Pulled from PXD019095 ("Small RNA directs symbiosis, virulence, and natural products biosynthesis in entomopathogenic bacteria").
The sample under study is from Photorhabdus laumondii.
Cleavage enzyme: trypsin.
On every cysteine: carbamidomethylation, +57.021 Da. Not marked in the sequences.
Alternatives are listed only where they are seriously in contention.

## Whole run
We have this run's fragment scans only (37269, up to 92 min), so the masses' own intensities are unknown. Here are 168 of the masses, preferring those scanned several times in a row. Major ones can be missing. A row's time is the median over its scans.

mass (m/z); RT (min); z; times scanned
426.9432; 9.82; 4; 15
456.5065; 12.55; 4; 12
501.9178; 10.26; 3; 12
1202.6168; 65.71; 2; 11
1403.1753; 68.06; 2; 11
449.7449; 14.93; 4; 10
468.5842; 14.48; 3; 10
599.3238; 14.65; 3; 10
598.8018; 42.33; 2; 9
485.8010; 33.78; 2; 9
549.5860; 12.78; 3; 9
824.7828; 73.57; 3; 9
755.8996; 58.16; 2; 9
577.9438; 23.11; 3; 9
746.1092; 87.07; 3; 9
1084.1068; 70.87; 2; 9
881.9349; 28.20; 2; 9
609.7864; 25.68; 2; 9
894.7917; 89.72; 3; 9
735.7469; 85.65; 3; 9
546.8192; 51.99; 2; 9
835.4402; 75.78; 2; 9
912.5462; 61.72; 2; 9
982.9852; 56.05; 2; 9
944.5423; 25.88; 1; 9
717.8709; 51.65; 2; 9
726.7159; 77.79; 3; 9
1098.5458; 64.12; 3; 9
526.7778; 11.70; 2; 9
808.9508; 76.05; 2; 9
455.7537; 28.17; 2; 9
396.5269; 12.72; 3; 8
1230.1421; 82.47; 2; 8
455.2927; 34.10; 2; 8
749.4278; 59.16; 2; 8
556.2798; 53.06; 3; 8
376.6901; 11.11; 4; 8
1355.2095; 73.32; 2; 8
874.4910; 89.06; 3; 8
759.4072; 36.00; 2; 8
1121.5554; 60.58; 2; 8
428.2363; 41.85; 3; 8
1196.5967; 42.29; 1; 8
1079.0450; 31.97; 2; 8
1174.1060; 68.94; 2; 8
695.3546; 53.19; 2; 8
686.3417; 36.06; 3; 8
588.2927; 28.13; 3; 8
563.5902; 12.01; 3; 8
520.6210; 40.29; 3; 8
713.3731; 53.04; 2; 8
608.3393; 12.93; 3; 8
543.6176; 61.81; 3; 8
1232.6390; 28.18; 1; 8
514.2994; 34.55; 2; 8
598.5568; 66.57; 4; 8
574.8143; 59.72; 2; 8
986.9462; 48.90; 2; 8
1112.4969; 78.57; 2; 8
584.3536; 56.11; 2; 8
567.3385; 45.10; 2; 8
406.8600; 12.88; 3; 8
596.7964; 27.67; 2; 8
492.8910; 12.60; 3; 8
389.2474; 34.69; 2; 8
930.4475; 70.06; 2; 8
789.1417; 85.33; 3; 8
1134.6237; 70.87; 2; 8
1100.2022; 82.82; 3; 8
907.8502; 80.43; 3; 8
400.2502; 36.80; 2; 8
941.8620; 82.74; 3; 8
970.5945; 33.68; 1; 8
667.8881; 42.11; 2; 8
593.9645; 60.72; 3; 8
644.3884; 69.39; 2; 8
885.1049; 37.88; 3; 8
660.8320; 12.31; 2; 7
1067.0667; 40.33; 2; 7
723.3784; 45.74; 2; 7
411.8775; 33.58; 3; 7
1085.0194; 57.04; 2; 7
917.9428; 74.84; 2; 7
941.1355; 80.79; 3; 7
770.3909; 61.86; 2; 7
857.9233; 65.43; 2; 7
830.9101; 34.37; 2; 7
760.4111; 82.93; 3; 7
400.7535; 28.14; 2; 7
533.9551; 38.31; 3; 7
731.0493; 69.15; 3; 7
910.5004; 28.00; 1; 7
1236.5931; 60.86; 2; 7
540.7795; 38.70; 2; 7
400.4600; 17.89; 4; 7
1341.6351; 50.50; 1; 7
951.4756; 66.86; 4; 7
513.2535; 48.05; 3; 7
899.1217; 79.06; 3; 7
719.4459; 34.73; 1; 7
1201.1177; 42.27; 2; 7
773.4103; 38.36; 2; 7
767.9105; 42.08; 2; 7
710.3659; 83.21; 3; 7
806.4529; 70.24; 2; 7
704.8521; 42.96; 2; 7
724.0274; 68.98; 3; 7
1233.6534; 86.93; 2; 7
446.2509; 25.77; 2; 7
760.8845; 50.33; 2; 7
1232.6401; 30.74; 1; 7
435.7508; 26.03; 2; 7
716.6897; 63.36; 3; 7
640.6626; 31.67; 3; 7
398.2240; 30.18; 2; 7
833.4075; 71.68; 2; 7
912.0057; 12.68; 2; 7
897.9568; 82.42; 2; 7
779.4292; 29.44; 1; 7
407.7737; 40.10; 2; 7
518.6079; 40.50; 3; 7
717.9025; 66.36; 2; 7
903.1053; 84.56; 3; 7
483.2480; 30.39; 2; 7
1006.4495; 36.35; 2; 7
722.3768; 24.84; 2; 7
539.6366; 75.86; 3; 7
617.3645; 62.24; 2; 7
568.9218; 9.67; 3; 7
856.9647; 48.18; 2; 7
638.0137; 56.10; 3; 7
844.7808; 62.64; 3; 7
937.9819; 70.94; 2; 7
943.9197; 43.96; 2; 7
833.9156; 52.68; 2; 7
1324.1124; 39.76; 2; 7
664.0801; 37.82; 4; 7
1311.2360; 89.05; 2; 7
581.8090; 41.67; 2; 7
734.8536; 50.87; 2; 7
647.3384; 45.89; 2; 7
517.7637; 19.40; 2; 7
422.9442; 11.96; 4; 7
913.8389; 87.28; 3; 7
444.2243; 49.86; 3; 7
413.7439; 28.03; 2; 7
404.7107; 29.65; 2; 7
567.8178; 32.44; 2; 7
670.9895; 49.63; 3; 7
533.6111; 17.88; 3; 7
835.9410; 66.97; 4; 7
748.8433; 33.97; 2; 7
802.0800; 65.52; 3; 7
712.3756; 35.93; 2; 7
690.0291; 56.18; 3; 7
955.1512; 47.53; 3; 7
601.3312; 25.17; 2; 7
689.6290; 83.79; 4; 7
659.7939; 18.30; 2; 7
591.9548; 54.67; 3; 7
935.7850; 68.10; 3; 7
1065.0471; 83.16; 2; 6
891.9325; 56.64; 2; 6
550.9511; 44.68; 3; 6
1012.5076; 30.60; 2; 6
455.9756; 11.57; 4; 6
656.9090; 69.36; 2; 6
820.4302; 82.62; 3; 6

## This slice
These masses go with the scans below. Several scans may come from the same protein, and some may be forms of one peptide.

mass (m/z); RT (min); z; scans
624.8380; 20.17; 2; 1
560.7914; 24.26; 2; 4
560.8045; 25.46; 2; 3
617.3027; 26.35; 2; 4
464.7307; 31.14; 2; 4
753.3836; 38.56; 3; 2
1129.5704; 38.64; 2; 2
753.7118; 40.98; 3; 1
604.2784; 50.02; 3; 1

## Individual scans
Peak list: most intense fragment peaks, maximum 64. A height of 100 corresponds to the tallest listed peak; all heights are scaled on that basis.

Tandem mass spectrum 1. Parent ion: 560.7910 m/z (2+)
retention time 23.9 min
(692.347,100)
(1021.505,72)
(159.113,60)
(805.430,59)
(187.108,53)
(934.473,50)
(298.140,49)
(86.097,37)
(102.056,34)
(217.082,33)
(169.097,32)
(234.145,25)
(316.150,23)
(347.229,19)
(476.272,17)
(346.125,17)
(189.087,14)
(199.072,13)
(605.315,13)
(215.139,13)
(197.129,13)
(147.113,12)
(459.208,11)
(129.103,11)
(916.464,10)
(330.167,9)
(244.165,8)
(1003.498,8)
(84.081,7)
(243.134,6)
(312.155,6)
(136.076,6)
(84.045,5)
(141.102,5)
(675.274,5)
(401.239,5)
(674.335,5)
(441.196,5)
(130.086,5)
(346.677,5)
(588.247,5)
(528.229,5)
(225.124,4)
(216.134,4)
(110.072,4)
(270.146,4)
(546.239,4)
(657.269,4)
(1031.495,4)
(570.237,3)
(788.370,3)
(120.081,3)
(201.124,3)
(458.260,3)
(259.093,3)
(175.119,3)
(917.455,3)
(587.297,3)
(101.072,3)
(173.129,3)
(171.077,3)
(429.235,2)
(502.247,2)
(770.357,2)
Labelled peaks: 84.045 (E-18 immonium); 84.081 (K-17 immonium); 86.097 (L/I immonium); 102.056 (E immonium); 129.103 (y1-18); 130.086 (y1-17); 147.113 (y1); 159.113 (a2); 169.097 (b2-18); 173.129 (int(IS-28)); 187.108 (b2); 189.087 (int(SE-28)); 199.072 (int(SE-18)); 201.124 (int(IS)); 215.139 (int(EI-28)); 216.134 (y2-18); 217.082 (int(SE)); 225.124 (int(EI-18)); 234.145 (y2); 243.134 (int(EI)); 259.093 (int(EE)); 298.140 (b3-18); 312.155 (int(SEI-18)); 316.150 (b3); 330.167 (int(SEI)); 346.125 (int(SEE)); 346.677 (y6^2+); 347.229 (y3); 401.239 (a4); 429.235 (b4); 458.260 (y4-18); 459.208 (int(EISE)); 476.272 (y4); 502.247 (y9-18^2+); 605.315 (y5); 674.335 (y6-18); 692.347 (y6); 805.430 (y7); 916.464 (y8-18); 917.455 (y8-17); 934.473 (y8); 1003.498 (y9-18); 1021.505 (y9)
Best match: VSEISEELSK
P(correct): 0.99

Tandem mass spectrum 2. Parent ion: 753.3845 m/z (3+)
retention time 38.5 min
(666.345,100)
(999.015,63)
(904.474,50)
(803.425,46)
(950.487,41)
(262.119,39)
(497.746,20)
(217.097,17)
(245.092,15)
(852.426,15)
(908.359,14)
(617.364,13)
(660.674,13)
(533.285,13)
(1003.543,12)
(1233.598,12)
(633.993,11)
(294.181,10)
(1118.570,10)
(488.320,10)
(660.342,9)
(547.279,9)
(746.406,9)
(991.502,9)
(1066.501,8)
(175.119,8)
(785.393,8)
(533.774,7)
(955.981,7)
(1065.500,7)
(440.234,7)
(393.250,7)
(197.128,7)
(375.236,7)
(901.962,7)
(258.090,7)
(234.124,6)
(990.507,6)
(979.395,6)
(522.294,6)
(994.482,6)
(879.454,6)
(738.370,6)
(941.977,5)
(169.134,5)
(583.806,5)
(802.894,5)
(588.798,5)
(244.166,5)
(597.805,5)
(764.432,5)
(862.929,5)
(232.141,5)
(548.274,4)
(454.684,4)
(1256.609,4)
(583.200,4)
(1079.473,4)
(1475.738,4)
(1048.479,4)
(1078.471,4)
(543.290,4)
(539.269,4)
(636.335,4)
Labelled peaks: 169.134 (int(PV-28)); 175.119 (y1); 197.128 (int(PV)); 234.124 (a2); 245.092 (b2-17); 262.119 (b2); 294.181 (int(PPV)); 375.236 (y3); 393.250 (int(PPVV)); 488.320 (y4); 522.294 (int(PPVVE)); 617.364 (y5); 633.993 (y17^3+); 636.335 (int(PPVVEN)); 666.345 (y18^3+); 738.370 (y13^2+); 746.406 (y6); 802.894 (y14^2+); 803.425 (y7); 852.426 (y15^2+); 901.962 (y16^2+); 904.474 (y8); 941.977 (y17-17^2+); 950.487 (y17^2+); 990.507 (y18-17^2+); 999.015 (y18^2+); 1003.543 (y9); 1118.570 (y10); 1233.598 (y11); 1475.738 (y13)
Best match: FNPPVVENKDDVTGEELTVR
P(correct): 0.99
Apparently also in the isolation window: QALSHAEAGAEIVAPSDMMDGR (3+, m/z 752.68): 232.141 (y2); 908.359 (y8); 979.395 (y9); 1065.500 (b11); 1078.471 (y10)

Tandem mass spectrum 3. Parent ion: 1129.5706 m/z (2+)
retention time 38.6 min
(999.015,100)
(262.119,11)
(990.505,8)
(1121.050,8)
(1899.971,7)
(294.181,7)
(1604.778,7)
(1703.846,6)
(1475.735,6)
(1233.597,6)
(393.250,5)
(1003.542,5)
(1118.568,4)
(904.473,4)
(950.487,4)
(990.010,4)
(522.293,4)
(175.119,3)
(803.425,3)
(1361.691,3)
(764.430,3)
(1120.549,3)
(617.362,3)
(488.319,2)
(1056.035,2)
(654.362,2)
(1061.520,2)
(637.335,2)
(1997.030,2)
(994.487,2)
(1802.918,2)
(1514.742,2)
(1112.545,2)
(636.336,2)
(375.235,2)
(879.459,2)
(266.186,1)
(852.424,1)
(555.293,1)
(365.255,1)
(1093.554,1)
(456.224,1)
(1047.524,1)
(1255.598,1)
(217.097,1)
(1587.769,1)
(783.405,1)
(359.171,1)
The same neutral mass as scan 2, at another charge and at about the same time. Recurring here: scan 2's y8, y9, y10, y11, y13, y15^2+, y17^2+ and y18^2+.
Labelled peaks: 175.119 (y1); 262.119 (b2); 294.181 (int(PPV)); 359.171 (b3); 375.235 (y3); 393.250 (int(PPVV)); 456.224 (b4); 488.319 (y4); 522.293 (int(PPVVE)); 555.293 (b5); 617.362 (y5); 636.336 (int(PPVVEN)); 637.335 (b6-17); 654.362 (b6); 783.405 (b7); 803.425 (y7); 852.424 (y15^2+); 904.473 (y8); 950.487 (y17^2+); 990.010 (y18-18^2+); 990.505 (y18-17^2+); 999.015 (y18^2+); 1003.542 (y9); 1047.524 (y19-17^2+); 1056.035 (y19^2+); 1118.568 (y10); 1121.050 (precursor-17^2+); 1233.597 (y11); 1255.598 (b11); 1361.691 (y12); 1475.735 (y13); 1604.778 (y14); 1703.846 (y15); 1802.918 (y16); 1899.971 (y17); 1997.030 (y18)
Best match: FNPPVVENKDDVTGEELTVR
P(correct): 0.99

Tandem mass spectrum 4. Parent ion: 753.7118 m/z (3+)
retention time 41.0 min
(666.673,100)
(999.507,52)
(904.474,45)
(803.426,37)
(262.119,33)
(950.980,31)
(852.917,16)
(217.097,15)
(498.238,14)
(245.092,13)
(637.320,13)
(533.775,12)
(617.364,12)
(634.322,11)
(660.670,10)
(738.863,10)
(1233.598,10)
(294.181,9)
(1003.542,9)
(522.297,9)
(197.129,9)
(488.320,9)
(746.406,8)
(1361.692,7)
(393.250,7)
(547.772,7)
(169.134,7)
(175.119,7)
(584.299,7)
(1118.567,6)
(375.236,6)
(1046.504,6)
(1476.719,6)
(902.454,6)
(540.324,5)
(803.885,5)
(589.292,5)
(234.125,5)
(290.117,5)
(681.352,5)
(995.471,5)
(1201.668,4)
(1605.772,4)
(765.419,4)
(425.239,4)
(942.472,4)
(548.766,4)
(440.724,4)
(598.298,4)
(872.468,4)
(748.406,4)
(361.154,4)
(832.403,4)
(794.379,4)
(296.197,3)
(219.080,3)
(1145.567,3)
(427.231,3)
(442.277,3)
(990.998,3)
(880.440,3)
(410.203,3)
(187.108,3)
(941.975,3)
Compared with scan 2, the neutral mass is about 0.98 Da heavier. Recurring here: scan 2's y4, y5, y6, y7, y8, y9, y10 and y11. Moved by the same mass, divided by the ion's charge: that scan's y13 to 1476.719, y13^2+ to 738.863, y15^2+ to 852.917, y16^2+ to 902.454, y17^2+ to 950.980.
Labelled peaks: 169.134 (int(PV-28)); 175.119 (y1); 197.129 (int(PV)); 234.125 (a2); 245.092 (b2-17); 262.119 (b2); 294.181 (int(PPV)); 296.197 (int(PVV)); 375.236 (y3); 393.250 (int(PPVV)); 425.239 (int(PVVE)); 488.320 (y4); 522.297 (int(PPVVE)); 617.364 (y5); 634.322 (y17^3+); 637.320 (int(PPVVEN(deam))); 666.673 (y18^3+); 681.352 (y12^2+); 738.863 (y13^2+); 746.406 (y6); 794.379 (y14-18^2+); 803.426 (y7); 852.917 (y15^2+); 902.454 (y16^2+); 904.474 (y8); 941.975 (y17-18^2+); 942.472 (y17-17^2+); 950.980 (y17^2+); 990.998 (y18-17^2+); 999.507 (y18^2+); 1003.542 (y9); 1118.567 (y10); 1233.598 (y11); 1361.692 (y12); 1476.719 (y13); 1605.772 (y14)
Best match: FNPPVVEN(deam)KDDVTGEELTVR
P(correct): 0.99

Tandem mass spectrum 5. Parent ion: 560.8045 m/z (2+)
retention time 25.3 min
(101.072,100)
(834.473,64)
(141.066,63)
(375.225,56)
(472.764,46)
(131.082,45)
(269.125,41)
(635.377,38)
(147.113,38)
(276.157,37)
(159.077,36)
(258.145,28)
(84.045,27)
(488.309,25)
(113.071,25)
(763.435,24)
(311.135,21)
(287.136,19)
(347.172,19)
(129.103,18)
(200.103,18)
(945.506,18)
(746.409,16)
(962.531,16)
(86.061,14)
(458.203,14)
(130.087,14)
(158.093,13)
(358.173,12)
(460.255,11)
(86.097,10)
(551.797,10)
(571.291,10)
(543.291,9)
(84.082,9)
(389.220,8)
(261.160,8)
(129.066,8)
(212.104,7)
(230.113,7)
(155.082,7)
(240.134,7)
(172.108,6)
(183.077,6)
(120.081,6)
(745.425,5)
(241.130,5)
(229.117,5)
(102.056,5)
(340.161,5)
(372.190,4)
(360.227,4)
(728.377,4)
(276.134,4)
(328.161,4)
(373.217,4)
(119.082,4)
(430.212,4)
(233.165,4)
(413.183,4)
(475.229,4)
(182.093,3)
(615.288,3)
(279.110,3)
Labelled peaks: 84.045 (E-18 immonium); 84.082 (K-17 immonium); 86.097 (L/I immonium); 101.072 (Q immonium); 102.056 (E immonium); 120.081 (F immonium); 129.103 (y1-18); 130.087 (y1-17); 131.082 (a2); 141.066 (b2-18); 147.113 (y1); 159.077 (b2); 172.108 (int(QA-28)); 200.103 (int(QA)); 212.104 (int(TQ-18)); 229.117 (int(VE)); 230.113 (int(TQ)); 233.165 (int(FI-28)); 258.145 (y2-18); 261.160 (int(FI)); 269.125 (b3-18); 276.134 (int(QF)); 276.157 (y2); 287.136 (b3); 328.161 (int(QAQ)); 340.161 (b4-18); 347.172 (int(AQF)); 358.173 (b4); 360.227 (int(FIV)); 373.217 (y6-18^2+); 375.225 (y3); 389.220 (int(QFI)); 460.255 (int(AQFI)); 472.764 (y8-18^2+); 475.229 (int(QAQF)); 488.309 (y4); 551.797 (precursor-18^2+); 615.288 (b6-18); 635.377 (y5); 728.377 (b7-18); 745.425 (y6-18); 763.435 (y6); 834.473 (y7); 945.506 (y8-17); 962.531 (y8)
Best match: GTQAQFIVEK
P(correct): 0.99

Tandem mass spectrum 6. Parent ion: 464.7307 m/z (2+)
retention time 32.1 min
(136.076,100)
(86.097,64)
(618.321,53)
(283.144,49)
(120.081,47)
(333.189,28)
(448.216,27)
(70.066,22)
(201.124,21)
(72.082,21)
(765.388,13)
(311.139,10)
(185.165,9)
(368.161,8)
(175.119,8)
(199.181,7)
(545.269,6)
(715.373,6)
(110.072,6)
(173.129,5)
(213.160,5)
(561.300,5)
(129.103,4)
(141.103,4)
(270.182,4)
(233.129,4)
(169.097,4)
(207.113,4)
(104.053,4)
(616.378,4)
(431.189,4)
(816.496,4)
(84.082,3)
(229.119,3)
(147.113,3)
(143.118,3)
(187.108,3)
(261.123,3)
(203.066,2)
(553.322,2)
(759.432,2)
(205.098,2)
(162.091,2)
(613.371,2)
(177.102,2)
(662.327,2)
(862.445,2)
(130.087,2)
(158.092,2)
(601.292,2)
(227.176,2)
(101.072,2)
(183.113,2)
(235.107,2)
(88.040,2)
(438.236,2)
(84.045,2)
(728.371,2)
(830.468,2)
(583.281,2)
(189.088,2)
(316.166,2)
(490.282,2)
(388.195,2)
Labelled peaks: 86.097 (L/I immonium); 88.040 (D immonium); 120.081 (F immonium); 136.076 (Y immonium); 158.092 (y1-17); 175.119 (y1); 177.102 (int(FG-28)); 201.124 (int(ID-28)); 205.098 (int(FG)); 229.119 (int(ID)); 283.144 (a2); 311.139 (b2); 333.189 (y3); 368.161 (b3); 431.189 (y4-17); 448.216 (y4); 561.300 (y5); 601.292 (y6-17); 618.321 (y6); 765.388 (y7)
Best match: YFGIDGTR
P(correct): 0.99

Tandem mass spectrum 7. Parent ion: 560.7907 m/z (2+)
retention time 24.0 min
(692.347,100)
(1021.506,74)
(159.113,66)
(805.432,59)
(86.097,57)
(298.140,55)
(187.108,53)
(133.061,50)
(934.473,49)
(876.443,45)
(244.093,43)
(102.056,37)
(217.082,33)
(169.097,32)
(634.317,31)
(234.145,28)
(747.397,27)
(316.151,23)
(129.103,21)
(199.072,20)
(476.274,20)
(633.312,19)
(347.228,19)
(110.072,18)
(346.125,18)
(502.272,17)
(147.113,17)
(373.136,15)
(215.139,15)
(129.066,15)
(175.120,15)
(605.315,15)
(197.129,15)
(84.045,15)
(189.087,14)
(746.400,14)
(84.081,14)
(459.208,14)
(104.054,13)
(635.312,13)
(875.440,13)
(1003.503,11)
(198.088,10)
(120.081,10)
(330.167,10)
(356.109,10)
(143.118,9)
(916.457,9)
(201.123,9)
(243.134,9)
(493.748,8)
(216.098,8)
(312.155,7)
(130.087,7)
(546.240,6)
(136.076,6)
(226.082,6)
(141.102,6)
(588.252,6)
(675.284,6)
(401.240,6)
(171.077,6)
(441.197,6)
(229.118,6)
The same precursor as scan 1 and at about the same time. The peaks in common include scan 1's y2, y3, y4, y5, y6, y7, y8 and y9.
Labelled peaks: 84.045 (E-18 immonium); 84.081 (K-17 immonium); 86.097 (L/I immonium); 102.056 (E immonium); 129.103 (y1-18); 130.087 (y1-17); 147.113 (y1); 159.113 (a2); 169.097 (b2-18); 187.108 (b2); 189.087 (int(SE-28)); 199.072 (int(SE-18)); 201.123 (int(IS)); 215.139 (int(EI-28)); 217.082 (int(SE)); 234.145 (y2); 243.134 (int(EI)); 298.140 (b3-18); 312.155 (int(SEI-18)); 316.151 (b3); 330.167 (int(SEI)); 346.125 (int(SEE)); 347.228 (y3); 459.208 (int(EISE)); 476.274 (y4); 605.315 (y5); 692.347 (y6); 805.432 (y7); 916.457 (y8-18); 934.473 (y8); 1003.503 (y9-18); 1021.506 (y9)
Best match: VSEISEELSK
P(correct): 0.99

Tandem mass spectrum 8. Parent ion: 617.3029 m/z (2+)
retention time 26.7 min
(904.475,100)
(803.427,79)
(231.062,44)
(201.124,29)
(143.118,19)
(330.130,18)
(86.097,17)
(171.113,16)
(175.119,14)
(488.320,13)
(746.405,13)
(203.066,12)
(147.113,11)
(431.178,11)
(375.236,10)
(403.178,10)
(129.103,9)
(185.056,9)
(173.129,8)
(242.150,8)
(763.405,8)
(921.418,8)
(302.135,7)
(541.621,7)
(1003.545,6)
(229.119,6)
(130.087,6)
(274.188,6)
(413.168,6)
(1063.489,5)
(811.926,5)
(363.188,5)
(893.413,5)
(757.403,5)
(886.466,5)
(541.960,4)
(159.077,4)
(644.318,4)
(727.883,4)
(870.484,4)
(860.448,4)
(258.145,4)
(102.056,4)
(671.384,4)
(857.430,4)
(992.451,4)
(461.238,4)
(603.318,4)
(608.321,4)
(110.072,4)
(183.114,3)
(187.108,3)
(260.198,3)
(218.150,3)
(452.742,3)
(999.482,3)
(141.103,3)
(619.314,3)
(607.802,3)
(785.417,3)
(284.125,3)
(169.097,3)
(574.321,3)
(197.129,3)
Compared with scan 3, the neutral mass is about 1024.54 Da lighter. The peaks in common include scan 3's y1, y3, y4, y7, y8 and y9. Shifted by that mass: scan 3's b11 to 231.062 (b2 here).
Labelled peaks: 86.097 (L/I immonium); 102.056 (E immonium); 159.077 (int(TG)); 173.129 (int(VT-28)); 175.119 (y1); 183.114 (int(VT-18)); 201.124 (int(VT)); 203.066 (a2); 231.062 (b2); 258.145 (int(VTG)); 274.188 (y2); 302.135 (a3); 330.130 (b3); 375.236 (y3); 403.178 (a4); 413.168 (b4-18); 431.178 (b4); 452.742 (y8^2+); 488.320 (y4); 746.405 (y6); 785.417 (y7-18); 803.427 (y7); 886.466 (y8-18); 904.475 (y8); 1003.545 (y9)
Best match: DDVTGEELTVR
P(correct): 0.99
Apparently also in the isolation window: AVAAGMNPM(ox)DLK (2+, m/z 617.30): 147.113 (y1); 171.113 (b2); 242.150 (b3); 260.198 (y2); 619.314 (y5); 921.418 (y8); 992.451 (y9); 1063.489 (y10)

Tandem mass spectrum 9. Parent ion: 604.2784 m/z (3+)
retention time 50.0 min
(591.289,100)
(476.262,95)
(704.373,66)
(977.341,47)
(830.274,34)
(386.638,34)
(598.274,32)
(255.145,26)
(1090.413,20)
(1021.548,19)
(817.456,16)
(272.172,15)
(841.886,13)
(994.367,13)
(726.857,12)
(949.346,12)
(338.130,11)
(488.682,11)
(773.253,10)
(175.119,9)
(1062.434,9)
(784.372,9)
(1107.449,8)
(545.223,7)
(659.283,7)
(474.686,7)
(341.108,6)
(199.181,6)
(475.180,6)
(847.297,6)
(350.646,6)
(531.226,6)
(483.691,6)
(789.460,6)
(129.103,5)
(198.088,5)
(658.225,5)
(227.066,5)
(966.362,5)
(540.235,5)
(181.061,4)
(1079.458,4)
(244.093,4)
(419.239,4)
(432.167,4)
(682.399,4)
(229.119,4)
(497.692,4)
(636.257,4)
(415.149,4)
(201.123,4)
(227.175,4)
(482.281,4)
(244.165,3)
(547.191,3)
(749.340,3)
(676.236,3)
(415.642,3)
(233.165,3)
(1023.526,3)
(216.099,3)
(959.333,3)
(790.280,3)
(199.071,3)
Labelled peaks: 175.119 (y1); 199.181 (int(LL-28)); 201.123 (int(LD-28)); 216.099 (a2); 227.066 (b2-17); 227.175 (int(LL)); 229.119 (int(LD)); 244.093 (b2); 255.145 (y2-17); 272.172 (y2); 338.130 (b5^2+); 341.108 (b3-18); 386.638 (b6-18^2+); 415.149 (b7-18^2+); 415.642 (b7-17^2+); 419.239 (y3); 432.167 (int(DCR)); 476.262 (y4); 488.682 (b8-18^2+); 497.692 (b8^2+); 545.223 (b9-18^2+); 547.191 (int(DDCR)); 591.289 (y5); 598.274 (precursor-18^3+); 658.225 (b5-17); 659.283 (b11-18^2+); 704.373 (y6); 726.857 (y12^2+); 773.253 (b6-17); 784.372 (y13^2+); 790.280 (b6); 817.456 (y7); 830.274 (b7-17); 841.886 (y14^2+); 847.297 (b7); 966.362 (a8); 977.341 (b8-17); 994.367 (b8); 1021.548 (y9); 1079.458 (a9); 1107.449 (b9)
Best match: QDDCRN(deam)GFLLDGFPR
P(correct): 0.99

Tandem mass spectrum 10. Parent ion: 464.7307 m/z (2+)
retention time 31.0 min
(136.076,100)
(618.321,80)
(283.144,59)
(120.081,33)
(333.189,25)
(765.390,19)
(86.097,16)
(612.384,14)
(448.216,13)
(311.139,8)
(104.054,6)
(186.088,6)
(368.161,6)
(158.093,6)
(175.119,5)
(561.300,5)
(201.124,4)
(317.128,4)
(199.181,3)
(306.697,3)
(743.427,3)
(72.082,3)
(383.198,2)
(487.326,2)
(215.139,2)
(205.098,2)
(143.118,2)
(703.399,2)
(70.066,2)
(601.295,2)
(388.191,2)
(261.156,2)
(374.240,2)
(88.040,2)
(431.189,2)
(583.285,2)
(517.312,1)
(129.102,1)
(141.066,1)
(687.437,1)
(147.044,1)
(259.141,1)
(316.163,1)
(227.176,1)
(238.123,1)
The same precursor as scan 6. Shared peaks include that scan's b2, b3, y1, y3, y4, y5, y6 and y7.
Labelled peaks: 86.097 (L/I immonium); 88.040 (D immonium); 120.081 (F immonium); 136.076 (Y immonium); 158.093 (y1-17); 175.119 (y1); 205.098 (int(FG)); 259.141 (y2-17); 283.144 (a2); 311.139 (b2); 316.163 (y3-17); 333.189 (y3); 368.161 (b3); 383.198 (y7^2+); 431.189 (y4-17); 448.216 (y4); 561.300 (y5); 601.295 (y6-17); 618.321 (y6); 765.390 (y7)
Best match: YFGIDGTR
P(correct): 0.99

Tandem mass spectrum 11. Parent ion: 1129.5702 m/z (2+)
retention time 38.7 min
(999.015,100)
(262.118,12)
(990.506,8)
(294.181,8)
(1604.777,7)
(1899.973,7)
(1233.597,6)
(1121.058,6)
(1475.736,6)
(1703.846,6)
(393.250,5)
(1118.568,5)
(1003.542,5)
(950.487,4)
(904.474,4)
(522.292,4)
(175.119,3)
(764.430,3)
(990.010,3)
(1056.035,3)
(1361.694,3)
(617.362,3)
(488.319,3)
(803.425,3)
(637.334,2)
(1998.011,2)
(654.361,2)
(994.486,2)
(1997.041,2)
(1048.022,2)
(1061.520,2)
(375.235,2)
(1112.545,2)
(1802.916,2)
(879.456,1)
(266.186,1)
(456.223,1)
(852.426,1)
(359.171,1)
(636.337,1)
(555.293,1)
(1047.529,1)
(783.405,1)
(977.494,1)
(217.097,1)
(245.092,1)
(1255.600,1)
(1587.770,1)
Same precursor as scan 3 and at about the same time. The peaks in common include that scan's y14, y15, y15^2+, y16, y17, y17^2+, y18^2+ and y19^2+.
Labelled peaks: 175.119 (y1); 245.092 (b2-17); 262.118 (b2); 294.181 (int(PPV)); 359.171 (b3); 375.235 (y3); 393.250 (int(PPVV)); 456.223 (b4); 488.319 (y4); 522.292 (int(PPVVE)); 555.293 (b5); 617.362 (y5); 636.337 (int(PPVVEN)); 637.334 (b6-17); 654.361 (b6); 783.405 (b7); 803.425 (y7); 852.426 (y15^2+); 904.474 (y8); 950.487 (y17^2+); 990.010 (y18-18^2+); 990.506 (y18-17^2+); 999.015 (y18^2+); 1003.542 (y9); 1047.529 (y19-17^2+); 1048.022 (y19-17^2+ isotope); 1056.035 (y19^2+); 1118.568 (y10); 1121.058 (precursor-17^2+); 1233.597 (y11); 1255.600 (b11); 1361.694 (y12); 1475.736 (y13); 1604.777 (y14); 1703.846 (y15); 1802.916 (y16); 1899.973 (y17)
Best match: FNPPVVENKDDVTGEELTVR
P(correct): 0.99

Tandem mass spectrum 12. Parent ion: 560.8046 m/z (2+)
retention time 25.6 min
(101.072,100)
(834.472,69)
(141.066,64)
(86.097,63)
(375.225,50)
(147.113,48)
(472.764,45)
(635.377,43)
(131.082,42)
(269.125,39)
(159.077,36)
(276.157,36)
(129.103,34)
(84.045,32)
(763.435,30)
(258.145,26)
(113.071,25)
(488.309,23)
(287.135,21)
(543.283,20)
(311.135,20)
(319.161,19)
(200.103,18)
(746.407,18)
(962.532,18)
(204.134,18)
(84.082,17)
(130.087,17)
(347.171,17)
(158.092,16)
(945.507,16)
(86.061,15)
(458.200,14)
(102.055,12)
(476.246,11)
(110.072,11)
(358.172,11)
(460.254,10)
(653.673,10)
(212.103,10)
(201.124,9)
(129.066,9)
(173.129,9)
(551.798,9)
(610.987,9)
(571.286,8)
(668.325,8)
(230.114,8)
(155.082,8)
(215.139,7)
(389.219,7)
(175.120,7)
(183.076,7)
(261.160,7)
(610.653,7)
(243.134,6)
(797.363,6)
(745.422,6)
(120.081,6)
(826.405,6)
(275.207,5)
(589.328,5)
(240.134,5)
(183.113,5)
The same precursor as scan 5 and at about the same time. Recurring here: that scan's y1, y2, y3, y4, y5, y6, y7 and y8.
Labelled peaks: 84.045 (E-18 immonium); 84.082 (K-17 immonium); 86.097 (L/I immonium); 101.072 (Q immonium); 102.055 (E immonium); 120.081 (F immonium); 129.103 (y1-18); 130.087 (y1-17); 131.082 (a2); 141.066 (b2-18); 147.113 (y1); 159.077 (b2); 200.103 (int(QA)); 212.103 (int(TQ-18)); 230.114 (int(TQ)); 258.145 (y2-18); 261.160 (int(FI)); 269.125 (b3-18); 276.157 (y2); 287.135 (b3); 347.171 (int(AQF)); 358.172 (b4); 375.225 (y3); 389.219 (int(QFI)); 460.254 (int(AQFI)); 472.764 (y8-18^2+); 488.309 (y4); 551.798 (precursor-18^2+); 635.377 (y5); 745.422 (y6-18); 763.435 (y6); 834.472 (y7); 945.507 (y8-17); 962.532 (y8)
Best match: GTQAQFIVEK
P(correct): 0.99

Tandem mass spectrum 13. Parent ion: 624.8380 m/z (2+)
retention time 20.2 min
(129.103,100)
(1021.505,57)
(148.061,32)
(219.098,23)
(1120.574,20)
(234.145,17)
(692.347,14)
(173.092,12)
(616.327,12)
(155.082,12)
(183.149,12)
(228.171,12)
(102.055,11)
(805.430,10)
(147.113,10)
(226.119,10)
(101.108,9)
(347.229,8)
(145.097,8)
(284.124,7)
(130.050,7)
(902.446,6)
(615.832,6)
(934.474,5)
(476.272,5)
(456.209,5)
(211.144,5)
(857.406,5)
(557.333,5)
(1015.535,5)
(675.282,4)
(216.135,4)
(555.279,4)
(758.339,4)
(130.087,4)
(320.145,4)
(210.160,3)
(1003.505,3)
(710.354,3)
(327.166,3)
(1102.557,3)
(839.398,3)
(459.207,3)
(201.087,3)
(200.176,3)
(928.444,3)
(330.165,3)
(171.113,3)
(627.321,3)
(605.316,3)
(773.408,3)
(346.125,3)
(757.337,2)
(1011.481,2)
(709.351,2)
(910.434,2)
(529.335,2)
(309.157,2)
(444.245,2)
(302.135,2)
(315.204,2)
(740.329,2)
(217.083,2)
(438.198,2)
Against scan 1, the neutral mass is about 128.09 Da heavier. Recurring here: that scan's y2, y3, y4, y5, y6, y7, y8 and y9. Shifted by that mass: that scan's b2 to 315.204 (b3 here), b3 to 444.245 (b4 here), b4 to 557.333 (b5 here).
Labelled peaks: 101.108 (a1); 102.055 (E immonium); 129.103 (y1-18); 130.087 (y1-17); 147.113 (y1); 200.176 (a2); 210.160 (b2-18); 211.144 (b2-17); 216.135 (y2-18); 217.083 (int(SE)); 228.171 (b2); 234.145 (y2); 315.204 (b3); 330.165 (int(SEI)); 346.125 (int(SEE)); 347.229 (y3); 444.245 (b4); 459.207 (int(EISE)); 476.272 (y4); 529.335 (a5); 557.333 (b5); 605.316 (y5); 615.832 (precursor-18^2+); 616.327 (precursor-17^2+); 692.347 (y6); 773.408 (b7); 805.430 (y7); 902.446 (b8); 934.474 (y8); 1015.535 (b9); 1021.505 (y9); 1102.557 (b10); 1120.574 (y10)
Best match: KVSEISEELSK
P(correct): 0.99

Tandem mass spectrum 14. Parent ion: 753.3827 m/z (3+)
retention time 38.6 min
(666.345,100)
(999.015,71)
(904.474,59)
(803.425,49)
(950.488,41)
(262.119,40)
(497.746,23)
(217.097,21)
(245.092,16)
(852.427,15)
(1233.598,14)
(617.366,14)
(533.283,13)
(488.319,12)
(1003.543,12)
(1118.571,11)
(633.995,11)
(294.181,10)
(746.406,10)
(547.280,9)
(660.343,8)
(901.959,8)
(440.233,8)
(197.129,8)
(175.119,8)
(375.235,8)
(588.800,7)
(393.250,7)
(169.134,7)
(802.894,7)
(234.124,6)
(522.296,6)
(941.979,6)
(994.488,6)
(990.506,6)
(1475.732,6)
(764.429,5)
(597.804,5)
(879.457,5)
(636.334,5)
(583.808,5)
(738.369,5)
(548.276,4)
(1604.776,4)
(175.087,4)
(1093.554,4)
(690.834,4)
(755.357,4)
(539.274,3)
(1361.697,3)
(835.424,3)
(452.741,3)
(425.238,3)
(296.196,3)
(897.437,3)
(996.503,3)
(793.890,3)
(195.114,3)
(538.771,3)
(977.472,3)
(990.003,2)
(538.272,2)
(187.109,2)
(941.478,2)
The same neutral mass as scan 3, in a different charge state and at about the same time. The peaks in common include that scan's y10, y11, y12, y13, y14, y15^2+, y17^2+ and y18^2+.
Labelled peaks: 169.134 (int(PV-28)); 175.119 (y1); 195.114 (int(PP)); 197.129 (int(PV)); 234.124 (a2); 245.092 (b2-17); 262.119 (b2); 294.181 (int(PPV)); 296.196 (int(PVV)); 375.235 (y3); 393.250 (int(PPVV)); 425.238 (int(PVVE)); 452.741 (y8^2+); 488.319 (y4); 522.296 (int(PPVVE)); 538.272 (b5-17); 617.366 (y5); 633.995 (y17^3+); 636.334 (int(PPVVEN)); 666.345 (y18^3+); 738.369 (y13^2+); 746.406 (y6); 793.890 (y14-18^2+); 802.894 (y14^2+); 803.425 (y7); 852.427 (y15^2+); 901.959 (y16^2+); 904.474 (y8); 941.478 (y17-18^2+); 941.979 (y17-17^2+); 950.488 (y17^2+); 990.003 (y18-18^2+); 990.506 (y18-17^2+); 999.015 (y18^2+); 1003.543 (y9); 1118.571 (y10); 1233.598 (y11); 1361.697 (y12); 1475.732 (y13); 1604.776 (y14)
Best match: FNPPVVENKDDVTGEELTVR
P(correct): 0.99

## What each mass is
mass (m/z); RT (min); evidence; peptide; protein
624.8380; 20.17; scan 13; KVSEISEELSK; adk
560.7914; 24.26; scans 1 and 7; VSEISEELSK; adk
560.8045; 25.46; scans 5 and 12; GTQAQFIVEK; adk
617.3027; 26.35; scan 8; DDVTGEELTVR; adk
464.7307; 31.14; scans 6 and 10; YFGIDGTR; adk
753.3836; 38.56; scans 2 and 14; FNPPVVENKDDVTGEELTVR; adk
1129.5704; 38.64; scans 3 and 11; FNPPVVENKDDVTGEELTVR; adk
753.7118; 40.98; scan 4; FNPPVVEN(deam)KDDVTGEELTVR; adk
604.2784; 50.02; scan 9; QDDCRN(deam)GFLLDGFPR; adk

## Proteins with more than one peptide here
- Scans 1, 2, 3, 4, 5, 6, 7, 8, 9, 10, 11, 12, 13 and 14: 7 peptides of Adenylate kinase (adk, Q7N0P5). These scans cover residues 14-23, 74-88, 137-156 and 193-211 of its 214 residues.